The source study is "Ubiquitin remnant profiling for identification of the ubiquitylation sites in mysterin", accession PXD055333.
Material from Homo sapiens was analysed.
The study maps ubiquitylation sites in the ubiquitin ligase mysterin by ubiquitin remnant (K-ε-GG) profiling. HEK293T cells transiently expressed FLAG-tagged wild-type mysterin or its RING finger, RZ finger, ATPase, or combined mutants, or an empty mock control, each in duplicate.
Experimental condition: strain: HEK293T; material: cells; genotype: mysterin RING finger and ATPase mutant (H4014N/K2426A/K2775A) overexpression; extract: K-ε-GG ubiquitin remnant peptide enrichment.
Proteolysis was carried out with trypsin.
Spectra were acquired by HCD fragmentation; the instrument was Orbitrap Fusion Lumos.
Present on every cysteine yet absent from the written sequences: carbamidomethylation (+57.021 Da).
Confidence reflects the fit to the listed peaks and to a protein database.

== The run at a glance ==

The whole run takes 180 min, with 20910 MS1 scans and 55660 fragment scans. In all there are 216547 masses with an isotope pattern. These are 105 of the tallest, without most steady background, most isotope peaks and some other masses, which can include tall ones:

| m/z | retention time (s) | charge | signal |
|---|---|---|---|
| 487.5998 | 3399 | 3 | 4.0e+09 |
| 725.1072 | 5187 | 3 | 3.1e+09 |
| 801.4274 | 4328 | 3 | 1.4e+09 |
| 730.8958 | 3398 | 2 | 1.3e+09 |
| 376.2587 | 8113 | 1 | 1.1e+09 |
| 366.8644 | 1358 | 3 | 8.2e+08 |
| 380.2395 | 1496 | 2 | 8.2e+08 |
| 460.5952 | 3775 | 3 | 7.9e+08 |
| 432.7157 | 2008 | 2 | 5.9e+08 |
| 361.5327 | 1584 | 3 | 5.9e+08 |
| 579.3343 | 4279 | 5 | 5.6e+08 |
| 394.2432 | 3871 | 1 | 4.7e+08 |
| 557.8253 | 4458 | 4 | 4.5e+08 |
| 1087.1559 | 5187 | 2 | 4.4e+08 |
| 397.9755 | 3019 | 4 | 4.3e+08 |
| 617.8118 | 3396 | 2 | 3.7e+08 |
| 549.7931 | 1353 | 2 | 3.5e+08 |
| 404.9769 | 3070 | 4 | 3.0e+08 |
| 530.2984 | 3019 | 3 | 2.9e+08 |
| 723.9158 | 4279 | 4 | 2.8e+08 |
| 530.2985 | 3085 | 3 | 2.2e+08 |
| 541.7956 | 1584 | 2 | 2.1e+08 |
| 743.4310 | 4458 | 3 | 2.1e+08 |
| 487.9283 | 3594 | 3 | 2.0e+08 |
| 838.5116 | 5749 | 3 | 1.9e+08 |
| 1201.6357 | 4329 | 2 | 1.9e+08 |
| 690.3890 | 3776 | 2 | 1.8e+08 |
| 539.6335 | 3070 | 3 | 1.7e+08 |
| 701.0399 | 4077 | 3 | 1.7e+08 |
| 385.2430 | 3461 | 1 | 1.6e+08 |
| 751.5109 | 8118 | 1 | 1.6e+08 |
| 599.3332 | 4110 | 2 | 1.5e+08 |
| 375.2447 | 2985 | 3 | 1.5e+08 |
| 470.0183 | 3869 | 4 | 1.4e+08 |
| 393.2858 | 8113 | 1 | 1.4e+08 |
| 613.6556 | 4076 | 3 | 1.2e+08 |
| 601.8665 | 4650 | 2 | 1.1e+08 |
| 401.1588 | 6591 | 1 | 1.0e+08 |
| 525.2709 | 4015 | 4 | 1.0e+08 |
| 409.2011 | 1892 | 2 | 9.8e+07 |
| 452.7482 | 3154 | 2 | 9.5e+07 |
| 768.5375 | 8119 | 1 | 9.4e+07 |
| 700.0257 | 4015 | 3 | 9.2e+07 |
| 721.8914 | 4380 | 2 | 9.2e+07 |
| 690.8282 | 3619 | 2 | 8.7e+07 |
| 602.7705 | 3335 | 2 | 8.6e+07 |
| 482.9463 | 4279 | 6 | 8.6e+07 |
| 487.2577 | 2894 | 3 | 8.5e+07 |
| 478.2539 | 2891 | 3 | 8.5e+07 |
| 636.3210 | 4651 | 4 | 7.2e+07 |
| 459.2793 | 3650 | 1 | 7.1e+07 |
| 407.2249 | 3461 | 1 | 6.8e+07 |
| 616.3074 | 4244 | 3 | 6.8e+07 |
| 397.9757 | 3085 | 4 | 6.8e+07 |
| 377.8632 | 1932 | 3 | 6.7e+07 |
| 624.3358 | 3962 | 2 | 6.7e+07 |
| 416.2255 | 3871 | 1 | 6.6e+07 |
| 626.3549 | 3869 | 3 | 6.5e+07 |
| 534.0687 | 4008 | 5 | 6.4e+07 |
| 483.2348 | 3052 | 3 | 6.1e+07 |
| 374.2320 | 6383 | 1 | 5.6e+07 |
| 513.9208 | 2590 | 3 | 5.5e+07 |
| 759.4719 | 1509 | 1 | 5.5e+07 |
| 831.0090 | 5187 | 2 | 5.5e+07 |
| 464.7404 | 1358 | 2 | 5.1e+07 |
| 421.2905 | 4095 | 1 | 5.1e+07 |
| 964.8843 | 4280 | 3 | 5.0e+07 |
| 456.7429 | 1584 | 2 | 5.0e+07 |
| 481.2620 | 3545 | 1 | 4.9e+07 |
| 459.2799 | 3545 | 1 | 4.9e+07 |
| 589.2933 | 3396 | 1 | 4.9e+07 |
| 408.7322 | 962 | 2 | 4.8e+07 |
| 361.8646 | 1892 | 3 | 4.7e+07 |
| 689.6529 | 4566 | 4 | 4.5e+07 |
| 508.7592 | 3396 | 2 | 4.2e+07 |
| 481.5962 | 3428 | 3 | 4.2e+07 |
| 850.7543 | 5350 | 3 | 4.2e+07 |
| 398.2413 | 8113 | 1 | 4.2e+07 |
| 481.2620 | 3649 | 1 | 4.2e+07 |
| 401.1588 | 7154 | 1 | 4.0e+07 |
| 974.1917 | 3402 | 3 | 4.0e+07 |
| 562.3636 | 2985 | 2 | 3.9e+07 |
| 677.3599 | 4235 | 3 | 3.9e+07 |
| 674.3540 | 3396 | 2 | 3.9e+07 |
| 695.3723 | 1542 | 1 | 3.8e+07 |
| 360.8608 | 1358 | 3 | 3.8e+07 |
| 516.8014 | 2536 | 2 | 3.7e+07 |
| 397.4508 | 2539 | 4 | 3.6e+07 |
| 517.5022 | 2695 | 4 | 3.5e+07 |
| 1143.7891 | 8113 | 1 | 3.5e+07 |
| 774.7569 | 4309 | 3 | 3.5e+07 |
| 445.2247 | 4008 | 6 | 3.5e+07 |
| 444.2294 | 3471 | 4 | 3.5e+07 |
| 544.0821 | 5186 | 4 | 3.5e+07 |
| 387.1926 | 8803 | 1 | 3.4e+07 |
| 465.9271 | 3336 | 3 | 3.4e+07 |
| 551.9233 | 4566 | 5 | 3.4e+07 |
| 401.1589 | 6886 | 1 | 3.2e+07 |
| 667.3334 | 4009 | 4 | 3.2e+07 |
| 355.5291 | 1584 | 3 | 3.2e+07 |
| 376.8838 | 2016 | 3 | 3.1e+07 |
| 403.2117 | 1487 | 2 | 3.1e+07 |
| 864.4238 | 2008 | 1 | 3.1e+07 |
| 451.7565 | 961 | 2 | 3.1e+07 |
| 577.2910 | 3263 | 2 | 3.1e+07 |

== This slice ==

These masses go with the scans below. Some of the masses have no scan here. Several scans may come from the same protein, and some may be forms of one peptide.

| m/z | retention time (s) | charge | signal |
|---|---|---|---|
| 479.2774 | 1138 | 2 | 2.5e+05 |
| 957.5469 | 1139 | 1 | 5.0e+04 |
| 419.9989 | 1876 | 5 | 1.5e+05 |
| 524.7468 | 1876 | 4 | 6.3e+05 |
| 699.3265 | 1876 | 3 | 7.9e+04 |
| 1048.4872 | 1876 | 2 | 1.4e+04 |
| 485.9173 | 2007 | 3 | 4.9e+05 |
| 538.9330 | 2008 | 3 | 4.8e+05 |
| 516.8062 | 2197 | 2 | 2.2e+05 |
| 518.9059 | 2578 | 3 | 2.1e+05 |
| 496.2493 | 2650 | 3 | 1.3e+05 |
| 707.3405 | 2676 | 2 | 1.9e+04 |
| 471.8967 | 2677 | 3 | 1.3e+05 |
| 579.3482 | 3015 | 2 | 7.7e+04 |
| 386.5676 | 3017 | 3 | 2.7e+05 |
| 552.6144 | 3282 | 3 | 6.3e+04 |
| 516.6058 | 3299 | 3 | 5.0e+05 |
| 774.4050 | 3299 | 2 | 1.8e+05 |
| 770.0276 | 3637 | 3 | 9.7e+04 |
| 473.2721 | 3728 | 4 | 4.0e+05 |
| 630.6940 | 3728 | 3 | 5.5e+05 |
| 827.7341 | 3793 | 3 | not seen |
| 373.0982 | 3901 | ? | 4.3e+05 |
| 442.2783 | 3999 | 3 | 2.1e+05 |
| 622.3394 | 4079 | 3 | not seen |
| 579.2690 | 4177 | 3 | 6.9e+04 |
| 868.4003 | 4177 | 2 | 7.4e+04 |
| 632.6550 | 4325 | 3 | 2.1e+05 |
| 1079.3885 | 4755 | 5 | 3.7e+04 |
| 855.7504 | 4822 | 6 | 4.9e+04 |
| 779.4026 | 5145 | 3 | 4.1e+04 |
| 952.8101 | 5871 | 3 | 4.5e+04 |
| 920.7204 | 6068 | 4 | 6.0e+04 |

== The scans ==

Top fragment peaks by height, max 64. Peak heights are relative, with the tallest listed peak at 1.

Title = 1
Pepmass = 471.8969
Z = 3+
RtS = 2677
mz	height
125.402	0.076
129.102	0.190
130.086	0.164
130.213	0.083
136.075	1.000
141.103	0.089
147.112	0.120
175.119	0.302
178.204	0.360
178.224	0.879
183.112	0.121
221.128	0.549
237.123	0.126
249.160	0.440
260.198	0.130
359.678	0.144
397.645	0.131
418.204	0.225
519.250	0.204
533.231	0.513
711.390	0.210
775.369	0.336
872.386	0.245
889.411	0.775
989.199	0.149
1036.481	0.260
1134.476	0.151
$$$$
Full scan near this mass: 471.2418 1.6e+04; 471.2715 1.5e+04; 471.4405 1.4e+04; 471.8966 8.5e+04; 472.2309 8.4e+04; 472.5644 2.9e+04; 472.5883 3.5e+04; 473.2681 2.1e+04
Proposed sequence: IYTFNK[+114.0429]DQDR (very strong, 99%)
Peaks accounted for: 136.075 = Y immonium | 889.411 = y6 | 533.231 = y4 | 249.160 = a2 | 775.369 = y5 | 175.119 = y1 | 1036.481 = y7 | 872.386 = y6-NH3 | 418.204 = y3

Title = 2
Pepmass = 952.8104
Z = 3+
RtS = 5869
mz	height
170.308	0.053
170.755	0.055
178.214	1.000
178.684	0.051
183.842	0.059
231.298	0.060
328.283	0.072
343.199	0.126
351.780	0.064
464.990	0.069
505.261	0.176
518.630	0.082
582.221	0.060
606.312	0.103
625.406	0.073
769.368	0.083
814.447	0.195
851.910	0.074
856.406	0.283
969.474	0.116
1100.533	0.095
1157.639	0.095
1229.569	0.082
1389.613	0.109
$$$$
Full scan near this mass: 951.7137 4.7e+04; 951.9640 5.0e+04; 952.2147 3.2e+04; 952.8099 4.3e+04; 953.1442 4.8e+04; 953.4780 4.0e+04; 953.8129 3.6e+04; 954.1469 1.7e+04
Proposed sequence: AGLTPK[+114.0429]FIDVPTLCEMLSYTPSSSK (strong, 90%)
Peaks accounted for: 856.406 = y8 | 814.447 = internal-PK[+114.0429]FIDV | 505.261 = y5 | 343.199 = b4 | 969.474 = y9 | 1389.613 = y12 | 606.312 = y6 | 1100.533 = y10 | 769.368 = y7 | 1229.569 = y11

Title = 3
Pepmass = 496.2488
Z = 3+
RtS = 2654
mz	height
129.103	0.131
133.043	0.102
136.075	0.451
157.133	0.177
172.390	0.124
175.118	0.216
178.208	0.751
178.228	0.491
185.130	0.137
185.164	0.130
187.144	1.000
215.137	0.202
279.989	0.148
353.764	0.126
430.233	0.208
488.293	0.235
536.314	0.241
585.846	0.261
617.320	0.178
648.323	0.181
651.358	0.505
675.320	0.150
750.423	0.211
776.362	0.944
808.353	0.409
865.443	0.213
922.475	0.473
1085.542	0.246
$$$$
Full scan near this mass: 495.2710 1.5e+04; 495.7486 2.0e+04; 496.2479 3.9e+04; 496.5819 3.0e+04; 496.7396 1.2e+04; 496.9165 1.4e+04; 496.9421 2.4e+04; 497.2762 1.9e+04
Proposed sequence: VGSGTYGDVYK[+114.0429]AR (very strong, 99%)
Peaks accounted for: 651.358 = y4 | 922.475 = y7 | 136.075 = Y immonium | 1085.542 = y8 | 488.293 = y3 | 175.118 = y1 | 865.443 = y6 | 750.423 = y5 | 129.103 = a2

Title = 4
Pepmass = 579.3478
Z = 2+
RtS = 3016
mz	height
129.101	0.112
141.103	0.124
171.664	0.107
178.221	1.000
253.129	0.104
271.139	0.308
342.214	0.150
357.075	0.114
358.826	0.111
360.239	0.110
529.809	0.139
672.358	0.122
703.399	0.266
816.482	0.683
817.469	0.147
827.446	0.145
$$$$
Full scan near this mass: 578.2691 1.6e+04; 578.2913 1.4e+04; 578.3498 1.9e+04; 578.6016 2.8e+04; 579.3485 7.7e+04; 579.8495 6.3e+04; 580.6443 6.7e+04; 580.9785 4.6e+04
Proposed sequence: VK[+114.0429]LGVDTIAK (strong, 90%)
Peaks accounted for: 816.482 = y8 | 703.399 = y7 | 342.214 = b2 | 827.446 = b7 | 529.809 = y9++ | 129.101 = y1-H2O

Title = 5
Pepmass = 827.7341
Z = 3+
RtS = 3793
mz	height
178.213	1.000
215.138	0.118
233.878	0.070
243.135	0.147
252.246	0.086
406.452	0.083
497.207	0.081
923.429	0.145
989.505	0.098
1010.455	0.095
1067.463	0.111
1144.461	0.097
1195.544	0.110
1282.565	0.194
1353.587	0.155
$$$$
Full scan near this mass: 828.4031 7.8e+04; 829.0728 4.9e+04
Proposed sequence: ELITEAQTK[+114.0429]ASGAGSEFQDQTR (strong, 90%)
Peaks accounted for: 1282.565 = y12 | 1353.587 = y13 | 243.135 = b2 | 923.429 = y7 | 215.138 = a2 | 1067.463 = y9 | 1195.544 = y11 | 1010.455 = y8

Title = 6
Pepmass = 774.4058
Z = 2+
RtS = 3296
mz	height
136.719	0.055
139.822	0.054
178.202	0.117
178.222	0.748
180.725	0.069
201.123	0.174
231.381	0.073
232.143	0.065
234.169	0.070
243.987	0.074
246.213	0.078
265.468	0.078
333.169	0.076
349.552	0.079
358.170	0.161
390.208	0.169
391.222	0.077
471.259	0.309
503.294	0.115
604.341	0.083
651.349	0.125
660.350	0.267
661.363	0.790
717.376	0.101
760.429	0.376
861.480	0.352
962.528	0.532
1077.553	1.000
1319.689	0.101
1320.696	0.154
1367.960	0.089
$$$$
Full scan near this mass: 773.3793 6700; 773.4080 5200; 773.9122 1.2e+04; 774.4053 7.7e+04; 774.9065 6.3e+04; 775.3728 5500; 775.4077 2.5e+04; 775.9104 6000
Proposed sequence: DIK[+114.0429]DTTVGTLSQR (very strong, 99%)
Peaks accounted for: 1077.553 = y10 | 661.363 = y6 | 962.528 = y9 | 760.429 = y7 | 861.480 = y8 | 471.259 = b3 | 660.350 = y11++ | 201.123 = a2 | 390.208 = y3 | 358.170 = internal-K[+114.0429]D | 1320.696 = y11 13C | 651.349 = y11-H2O++ | 503.294 = y4 | 1319.689 = y11 | 604.341 = y5

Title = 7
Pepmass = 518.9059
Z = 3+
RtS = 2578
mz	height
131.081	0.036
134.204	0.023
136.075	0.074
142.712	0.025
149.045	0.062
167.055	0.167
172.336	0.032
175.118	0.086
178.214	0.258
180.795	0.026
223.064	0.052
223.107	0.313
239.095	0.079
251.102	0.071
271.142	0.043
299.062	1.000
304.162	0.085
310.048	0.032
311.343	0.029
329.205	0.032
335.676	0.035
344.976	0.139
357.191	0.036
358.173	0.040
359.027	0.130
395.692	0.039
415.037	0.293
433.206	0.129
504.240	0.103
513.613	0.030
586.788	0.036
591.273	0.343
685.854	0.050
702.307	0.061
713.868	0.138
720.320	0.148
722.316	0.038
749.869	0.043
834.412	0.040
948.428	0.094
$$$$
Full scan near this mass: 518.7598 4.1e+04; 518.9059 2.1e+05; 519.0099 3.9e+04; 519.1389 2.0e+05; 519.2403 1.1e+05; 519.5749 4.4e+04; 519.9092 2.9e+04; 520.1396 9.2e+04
Proposed sequence: SYNK[+114.0429]DLESAEER (very strong, 99%)
Peaks accounted for: 591.273 = y5 | 223.107 = a2 | 720.320 = y6 | 433.206 = y3 | 504.240 = y4 | 948.428 = y8 | 175.118 = y1 | 304.162 = y2 | 136.075 = Y immonium | 251.102 = b2 | 702.307 = y6-H2O | 722.316 = b5 | 586.788 = y9-H2O++

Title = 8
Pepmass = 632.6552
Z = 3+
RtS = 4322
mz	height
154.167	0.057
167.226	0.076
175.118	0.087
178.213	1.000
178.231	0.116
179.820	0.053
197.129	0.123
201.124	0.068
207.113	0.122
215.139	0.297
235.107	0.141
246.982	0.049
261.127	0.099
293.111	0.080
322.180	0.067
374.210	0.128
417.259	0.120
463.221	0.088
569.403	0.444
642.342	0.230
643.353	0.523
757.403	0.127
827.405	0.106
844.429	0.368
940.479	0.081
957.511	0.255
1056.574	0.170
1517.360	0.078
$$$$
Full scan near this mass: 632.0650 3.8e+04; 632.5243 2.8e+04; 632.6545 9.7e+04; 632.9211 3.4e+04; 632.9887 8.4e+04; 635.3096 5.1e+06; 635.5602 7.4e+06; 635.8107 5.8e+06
Proposed sequence: EISFAYEVLSNPEK[+114.0429]R (very strong, 99%)
Peaks accounted for: 643.353 = y4 | 844.429 = y6 | 215.139 = a2 | 957.511 = y7 | 1056.574 = y8 | 235.107 = internal-SF | 757.403 = y5 | 207.113 = internal-SF-CO | 417.259 = y2 | 827.405 = y13++ | 463.221 = internal-AYEV | 175.118 = y1 | 940.479 = y7-NH3 | 293.111 = internal-YE | 201.124 = internal-IS | 322.180 = y4++

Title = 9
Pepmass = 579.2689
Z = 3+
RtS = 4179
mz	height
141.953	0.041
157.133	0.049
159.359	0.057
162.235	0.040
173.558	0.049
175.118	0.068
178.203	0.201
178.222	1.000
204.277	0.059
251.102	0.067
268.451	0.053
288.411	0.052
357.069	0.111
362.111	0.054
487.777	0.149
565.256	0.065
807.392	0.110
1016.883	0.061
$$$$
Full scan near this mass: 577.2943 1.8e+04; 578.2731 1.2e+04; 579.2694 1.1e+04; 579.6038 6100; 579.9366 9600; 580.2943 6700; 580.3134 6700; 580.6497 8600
Proposed sequence: [+42.0106]-ADLAECNIK[+114.0429]VMCR (strong, 90%)
Peaks accounted for: 807.392 = y5 | 175.118 = y1 | 565.256 = y4

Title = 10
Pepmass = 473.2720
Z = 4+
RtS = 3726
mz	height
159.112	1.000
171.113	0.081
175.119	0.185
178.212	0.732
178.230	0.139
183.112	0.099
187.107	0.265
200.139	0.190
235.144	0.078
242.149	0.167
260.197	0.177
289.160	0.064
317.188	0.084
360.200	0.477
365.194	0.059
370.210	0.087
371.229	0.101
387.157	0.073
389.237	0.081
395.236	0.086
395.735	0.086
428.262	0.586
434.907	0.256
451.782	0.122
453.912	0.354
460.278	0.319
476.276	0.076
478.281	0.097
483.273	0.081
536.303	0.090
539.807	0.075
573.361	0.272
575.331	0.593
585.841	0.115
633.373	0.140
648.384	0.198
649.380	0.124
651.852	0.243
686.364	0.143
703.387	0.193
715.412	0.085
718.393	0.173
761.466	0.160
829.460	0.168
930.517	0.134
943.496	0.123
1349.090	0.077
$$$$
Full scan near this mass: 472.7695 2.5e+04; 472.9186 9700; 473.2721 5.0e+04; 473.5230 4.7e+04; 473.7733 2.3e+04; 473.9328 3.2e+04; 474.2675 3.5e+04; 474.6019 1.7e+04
Proposed sequence: SVVALHNLINNK[+114.0429]IANR (strong, 90%)
Peaks accounted for: 159.112 = a2 | 360.200 = y3 | 187.107 = b2 | 703.387 = b7-H2O | 175.119 = y1 | 829.460 = y6 | 943.496 = y7 | 715.412 = y5 | 289.160 = y2 | 365.194 = internal-LHN

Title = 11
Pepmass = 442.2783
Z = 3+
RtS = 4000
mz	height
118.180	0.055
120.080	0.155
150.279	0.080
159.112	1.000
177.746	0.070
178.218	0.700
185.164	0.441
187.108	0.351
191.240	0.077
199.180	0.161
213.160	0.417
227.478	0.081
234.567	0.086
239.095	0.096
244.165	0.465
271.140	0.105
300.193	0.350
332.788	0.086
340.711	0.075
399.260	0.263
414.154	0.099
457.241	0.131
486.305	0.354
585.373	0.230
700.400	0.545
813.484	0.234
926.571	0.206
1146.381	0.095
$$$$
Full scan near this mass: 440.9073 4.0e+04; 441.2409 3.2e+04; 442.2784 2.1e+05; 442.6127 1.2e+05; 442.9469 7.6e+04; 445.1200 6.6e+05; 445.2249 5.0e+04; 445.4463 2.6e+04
Proposed sequence: SVLVIIDVK[+114.0429]PK (very strong, 99%)
Peaks accounted for: 159.112 = a2 | 700.400 = y5 | 244.165 = y2 | 185.164 = internal-VL-CO | 213.160 = internal-VL | 486.305 = y3 | 187.108 = b2 | 300.193 = b3 | 399.260 = b4 | 813.484 = y6 | 585.373 = y4 | 926.571 = y7 | 457.241 = internal-DVK[+114.0429]

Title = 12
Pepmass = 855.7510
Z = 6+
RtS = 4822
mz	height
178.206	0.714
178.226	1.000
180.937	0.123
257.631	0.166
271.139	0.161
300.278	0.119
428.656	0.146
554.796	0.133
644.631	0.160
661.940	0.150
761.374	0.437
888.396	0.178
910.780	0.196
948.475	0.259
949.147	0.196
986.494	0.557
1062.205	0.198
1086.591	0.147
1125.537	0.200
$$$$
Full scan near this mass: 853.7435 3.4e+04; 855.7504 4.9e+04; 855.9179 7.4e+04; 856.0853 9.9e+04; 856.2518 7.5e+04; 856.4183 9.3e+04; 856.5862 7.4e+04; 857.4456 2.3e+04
Proposed sequence: unassigned

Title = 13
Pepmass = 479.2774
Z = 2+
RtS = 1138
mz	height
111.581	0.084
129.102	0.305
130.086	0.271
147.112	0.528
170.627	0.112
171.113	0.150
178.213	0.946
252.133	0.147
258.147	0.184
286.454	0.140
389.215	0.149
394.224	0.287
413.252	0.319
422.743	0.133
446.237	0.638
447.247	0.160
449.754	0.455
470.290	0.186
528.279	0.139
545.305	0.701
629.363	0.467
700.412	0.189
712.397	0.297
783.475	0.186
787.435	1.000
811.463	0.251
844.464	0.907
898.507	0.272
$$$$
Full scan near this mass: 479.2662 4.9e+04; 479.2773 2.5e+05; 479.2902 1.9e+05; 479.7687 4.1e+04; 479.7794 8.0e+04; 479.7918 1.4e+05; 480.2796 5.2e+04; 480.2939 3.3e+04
Proposed sequence: IGK[+114.0429]VGNQK (very strong, 99%)
Peaks accounted for: 787.435 = y6 | 844.464 = y7 | 545.305 = y5 | 446.237 = y4 | 147.112 = y1 | 413.252 = b3 | 129.102 = y1-H2O | 394.224 = y6++ | 130.086 = y1-NH3 | 258.147 = y2-NH3 | 171.113 = b2 | 389.215 = y3 | 528.279 = y5-NH3

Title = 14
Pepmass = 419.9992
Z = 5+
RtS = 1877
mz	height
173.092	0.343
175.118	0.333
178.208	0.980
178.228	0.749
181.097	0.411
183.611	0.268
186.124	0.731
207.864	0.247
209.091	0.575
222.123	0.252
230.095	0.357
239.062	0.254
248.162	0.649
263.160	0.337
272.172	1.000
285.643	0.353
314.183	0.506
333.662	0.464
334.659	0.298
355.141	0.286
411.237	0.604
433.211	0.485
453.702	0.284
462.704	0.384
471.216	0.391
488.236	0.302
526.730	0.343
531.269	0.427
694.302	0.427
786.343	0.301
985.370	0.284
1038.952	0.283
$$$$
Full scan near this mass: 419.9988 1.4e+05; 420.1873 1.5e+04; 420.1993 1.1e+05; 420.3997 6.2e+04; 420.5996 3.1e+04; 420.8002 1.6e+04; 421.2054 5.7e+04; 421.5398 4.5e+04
Proposed sequence: GKQPPCPK[+114.0429]CGHETQETK (strong, 90%)
Peaks accounted for: 186.124 = b2 | 248.162 = y2 | 411.237 = b4 | 314.183 = b3 | 488.236 = y4-NH3 | 786.343 = y12-NH3++ | 334.659 = b6++ | 355.141 = internal-PPC

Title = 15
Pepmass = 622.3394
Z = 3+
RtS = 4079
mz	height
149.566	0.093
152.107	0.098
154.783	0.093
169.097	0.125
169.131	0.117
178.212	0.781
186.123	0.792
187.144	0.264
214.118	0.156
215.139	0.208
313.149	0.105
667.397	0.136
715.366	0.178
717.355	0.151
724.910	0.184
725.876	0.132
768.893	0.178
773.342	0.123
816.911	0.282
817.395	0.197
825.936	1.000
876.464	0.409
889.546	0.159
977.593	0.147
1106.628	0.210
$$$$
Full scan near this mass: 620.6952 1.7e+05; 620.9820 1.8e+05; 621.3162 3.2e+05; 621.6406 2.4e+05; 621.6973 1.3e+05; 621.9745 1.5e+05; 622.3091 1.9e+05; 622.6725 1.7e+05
Proposed sequence: LTSDDVKEQIYKLAK[+114.0429] (weak, 60%); LTSDDVKEQIYK[+114.0429]LAK (very weak, 30%)
The fragments leave the site open.
Peaks accounted for, taking the likeliest candidate: 825.936 = y13++ | 876.464 = y14++ | 187.144 = a2 | 1106.628 = y8 | 215.139 = b2 | 724.910 = y11++ | 977.593 = y7 | 667.397 = y10++

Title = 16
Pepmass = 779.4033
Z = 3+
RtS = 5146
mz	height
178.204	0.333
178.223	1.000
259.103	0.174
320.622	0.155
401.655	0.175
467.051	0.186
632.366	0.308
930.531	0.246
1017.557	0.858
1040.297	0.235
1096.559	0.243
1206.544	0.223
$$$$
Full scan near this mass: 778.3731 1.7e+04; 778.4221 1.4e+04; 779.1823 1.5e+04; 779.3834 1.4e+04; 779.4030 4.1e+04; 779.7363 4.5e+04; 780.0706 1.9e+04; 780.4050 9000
Proposed sequence: SGNIK[+114.0429]LCDFGISGQLVDSIAK (strong, 90%)
Peaks accounted for: 1017.557 = y10 | 632.366 = y6 | 930.531 = y9 | 1096.559 = y19++ | 1206.544 = b10 | 259.103 = b3

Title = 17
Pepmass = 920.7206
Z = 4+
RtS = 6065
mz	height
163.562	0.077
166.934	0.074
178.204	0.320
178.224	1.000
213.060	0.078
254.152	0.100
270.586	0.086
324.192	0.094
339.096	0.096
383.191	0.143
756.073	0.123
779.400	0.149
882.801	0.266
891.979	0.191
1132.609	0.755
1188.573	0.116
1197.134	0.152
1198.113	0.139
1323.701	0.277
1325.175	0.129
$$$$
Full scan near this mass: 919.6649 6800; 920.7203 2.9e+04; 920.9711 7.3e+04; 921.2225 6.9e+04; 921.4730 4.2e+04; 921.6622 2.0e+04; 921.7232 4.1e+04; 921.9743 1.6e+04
Proposed sequence: ITFTGEADQAPGVEPGDIVLLLQEK[+114.0429]EHEVFQR (weak, 60%)
Peaks accounted for: 1132.609 = y18++ | 1323.701 = y22++ | 882.801 = y22+++ | 891.979 = y13++ | 1197.134 = y19++ | 383.191 = internal-PGVE | 254.152 = internal-PGV

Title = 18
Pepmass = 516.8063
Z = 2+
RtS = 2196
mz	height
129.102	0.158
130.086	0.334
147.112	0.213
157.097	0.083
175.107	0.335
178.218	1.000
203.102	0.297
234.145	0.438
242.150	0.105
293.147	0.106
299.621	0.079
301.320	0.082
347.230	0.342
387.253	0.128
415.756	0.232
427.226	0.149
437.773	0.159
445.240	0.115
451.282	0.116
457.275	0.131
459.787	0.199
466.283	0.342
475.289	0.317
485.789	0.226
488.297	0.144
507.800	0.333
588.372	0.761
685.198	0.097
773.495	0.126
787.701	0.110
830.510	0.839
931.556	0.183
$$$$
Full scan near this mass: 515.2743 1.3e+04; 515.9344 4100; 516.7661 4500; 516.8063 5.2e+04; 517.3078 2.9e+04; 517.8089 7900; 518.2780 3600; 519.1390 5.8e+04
Proposed sequence: TTK[+114.0429]LQLSK (very strong, 99%)
Peaks accounted for: 830.510 = y6 | 588.372 = y5 | 234.145 = y2 | 347.230 = y3 | 466.283 = y7++ | 175.107 = a2 | 130.086 = y1-NH3 | 507.800 = precursor-H2O++ | 475.289 = y4 | 203.102 = b2 | 415.756 = y6++ | 147.112 = y1 | 931.556 = y7 | 129.102 = y1-H2O | 427.226 = b3-H2O | 457.275 = y4-H2O | 445.240 = b3 | 242.150 = internal-LQ

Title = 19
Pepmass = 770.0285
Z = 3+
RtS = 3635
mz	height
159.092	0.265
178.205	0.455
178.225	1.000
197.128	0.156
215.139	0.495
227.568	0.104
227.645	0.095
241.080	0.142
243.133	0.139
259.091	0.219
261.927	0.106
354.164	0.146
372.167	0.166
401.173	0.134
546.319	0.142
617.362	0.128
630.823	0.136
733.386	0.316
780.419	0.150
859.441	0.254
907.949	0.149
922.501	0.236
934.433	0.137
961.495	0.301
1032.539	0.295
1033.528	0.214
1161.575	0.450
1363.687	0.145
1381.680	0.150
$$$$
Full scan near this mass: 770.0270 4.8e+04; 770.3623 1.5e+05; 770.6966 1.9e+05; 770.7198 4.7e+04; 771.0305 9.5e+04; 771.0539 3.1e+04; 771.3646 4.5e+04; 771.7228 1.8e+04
Proposed sequence: EIEEESETTVEADLTDK[+114.0429]QK (moderate, 80%); EIEEESETTVEADLTDKQK[+114.0429] (very weak, 10%)
The fragments leave the site open.
Peaks accounted for, taking the likeliest candidate: 215.139 = a2 | 1161.575 = y9 | 733.386 = y5 | 961.495 = y7 | 1032.539 = y8 | 354.164 = b3-H2O | 243.133 = b2 | 630.823 = y10++

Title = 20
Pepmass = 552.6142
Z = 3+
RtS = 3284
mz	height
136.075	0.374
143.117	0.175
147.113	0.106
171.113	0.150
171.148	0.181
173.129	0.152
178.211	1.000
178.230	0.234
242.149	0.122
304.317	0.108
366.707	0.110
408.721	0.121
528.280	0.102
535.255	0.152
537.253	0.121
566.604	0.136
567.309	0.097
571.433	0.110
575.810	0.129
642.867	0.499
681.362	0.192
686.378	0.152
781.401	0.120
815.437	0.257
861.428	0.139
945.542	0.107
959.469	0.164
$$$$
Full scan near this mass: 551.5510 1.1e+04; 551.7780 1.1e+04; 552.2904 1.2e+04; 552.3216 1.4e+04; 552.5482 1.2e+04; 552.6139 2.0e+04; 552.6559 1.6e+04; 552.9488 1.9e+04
Proposed sequence: LQEVLNDYYK[+114.0429]EK (moderate, 80%); LQEVLNDYYKEK[+114.0429] (very weak, 5%)
The fragments leave the site open.
Peaks accounted for, taking the likeliest candidate: 136.075 = Y immonium | 681.362 = y4 | 242.149 = b2 | 537.253 = y7++ | 147.113 = y1

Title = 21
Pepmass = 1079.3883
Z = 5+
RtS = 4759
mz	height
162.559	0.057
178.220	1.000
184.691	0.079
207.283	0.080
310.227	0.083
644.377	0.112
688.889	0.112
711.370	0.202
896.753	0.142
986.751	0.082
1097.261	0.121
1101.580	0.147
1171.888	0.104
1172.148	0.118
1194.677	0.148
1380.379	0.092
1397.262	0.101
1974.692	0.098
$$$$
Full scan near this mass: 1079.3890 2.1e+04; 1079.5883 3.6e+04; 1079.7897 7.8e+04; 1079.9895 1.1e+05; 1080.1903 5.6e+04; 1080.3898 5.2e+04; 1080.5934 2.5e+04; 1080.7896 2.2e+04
Proposed sequence: unidentified

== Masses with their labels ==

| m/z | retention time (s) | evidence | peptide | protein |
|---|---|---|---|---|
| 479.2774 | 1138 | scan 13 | IGK[+114.0429]VGNQK | PSMD7 |
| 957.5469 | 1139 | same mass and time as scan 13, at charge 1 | IGK[+114.0429]VGNQK | PSMD7 |
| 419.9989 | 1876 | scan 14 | GKQPPCPK[+114.0429]CGHETQETK | ZNF330 |
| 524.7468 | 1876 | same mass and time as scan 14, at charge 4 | GKQPPCPK[+114.0429]CGHETQETK | ZNF330 |
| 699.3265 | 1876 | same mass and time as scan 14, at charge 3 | GKQPPCPK[+114.0429]CGHETQETK | ZNF330 |
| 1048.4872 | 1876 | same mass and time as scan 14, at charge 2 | GKQPPCPK[+114.0429]CGHETQETK | ZNF330 |
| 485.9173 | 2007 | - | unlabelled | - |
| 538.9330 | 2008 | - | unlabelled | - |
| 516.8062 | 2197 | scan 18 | TTK[+114.0429]LQLSK | DNAJA2 |
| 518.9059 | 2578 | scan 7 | SYNK[+114.0429]DLESAEER | PSMD3 |
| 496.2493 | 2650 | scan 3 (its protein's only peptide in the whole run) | VGSGTYGDVYK[+114.0429]AR | MAP4K5 (rests on one peptide) |
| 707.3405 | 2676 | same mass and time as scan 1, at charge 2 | IYTFNK[+114.0429]DQDR | UBXN6 |
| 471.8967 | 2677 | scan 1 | IYTFNK[+114.0429]DQDR | UBXN6 |
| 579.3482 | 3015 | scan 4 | VK[+114.0429]LGVDTIAK | UBXN6 |
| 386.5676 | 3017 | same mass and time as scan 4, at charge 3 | VK[+114.0429]LGVDTIAK | UBXN6 |
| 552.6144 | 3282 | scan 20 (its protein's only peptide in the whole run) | LQEVLNDYYK[+114.0429]EK (site uncertain) | LTV1 (rests on one peptide) |
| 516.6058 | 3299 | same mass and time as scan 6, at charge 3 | DIK[+114.0429]DTTVGTLSQR | PSMD7 |
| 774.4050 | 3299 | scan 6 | DIK[+114.0429]DTTVGTLSQR | PSMD7 |
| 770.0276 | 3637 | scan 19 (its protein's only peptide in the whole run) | EIEEESETTVEADLTDK[+114.0429]QK (site uncertain) | MTA3 (rests on one peptide) |
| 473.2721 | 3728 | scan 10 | SVVALHNLINNK[+114.0429]IANR | PSMD7 |
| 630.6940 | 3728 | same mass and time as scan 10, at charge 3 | SVVALHNLINNK[+114.0429]IANR | PSMD7 |
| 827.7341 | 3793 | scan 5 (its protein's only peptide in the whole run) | ELITEAQTK[+114.0429]ASGAGSEFQDQTR | NOM1 (rests on one peptide) |
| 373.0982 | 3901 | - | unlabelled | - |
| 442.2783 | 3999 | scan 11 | SVLVIIDVK[+114.0429]PK | PSMD7 |
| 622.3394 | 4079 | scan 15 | LTSDDVKEQIYKLAK[+114.0429] (site uncertain) | RPS13 |
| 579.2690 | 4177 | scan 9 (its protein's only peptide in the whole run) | [+42.0106]-ADLAECNIK[+114.0429]VMCR | KIF5B (rests on one peptide) |
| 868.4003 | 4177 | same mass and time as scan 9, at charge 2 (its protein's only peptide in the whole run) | [+42.0106]-ADLAECNIK[+114.0429]VMCR | KIF5B (rests on one peptide) |
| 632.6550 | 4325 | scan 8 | EISFAYEVLSNPEK[+114.0429]R | DNAJA2 |
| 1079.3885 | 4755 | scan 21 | unlabelled | - |
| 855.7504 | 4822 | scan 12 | unlabelled | - |
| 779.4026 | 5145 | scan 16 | SGNIK[+114.0429]LCDFGISGQLVDSIAK | MAP2K4 |
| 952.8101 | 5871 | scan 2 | AGLTPK[+114.0429]FIDVPTLCEMLSYTPSSSK | MPI |
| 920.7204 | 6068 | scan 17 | ITFTGEADQAPGVEPGDIVLLLQEK[+114.0429]EHEVFQR (uncertain) | DNAJA2, if the peptide is right |

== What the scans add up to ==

- Scans 1 and 4: 2 peptides of UBX domain-containing protein 6 (UBXN6, Q9BZV1). These scans cover residues 161-180 of its 441 residues.
- Scans 6, 10, 11 and 13: 4 peptides of 26S proteasome non-ATPase regulatory subunit 7 (PSMD7, P51665). These scans cover residues 26-33, 119-129, 178-190 and 268-283 of its 324 residues.
- Scans 8 and 18: 2 peptides of DnaJ homolog subfamily A member 2 (DNAJA2, O60884). These scans cover residues 49-63 and 132-139 of its 412 residues. Scan 17 may belong here too.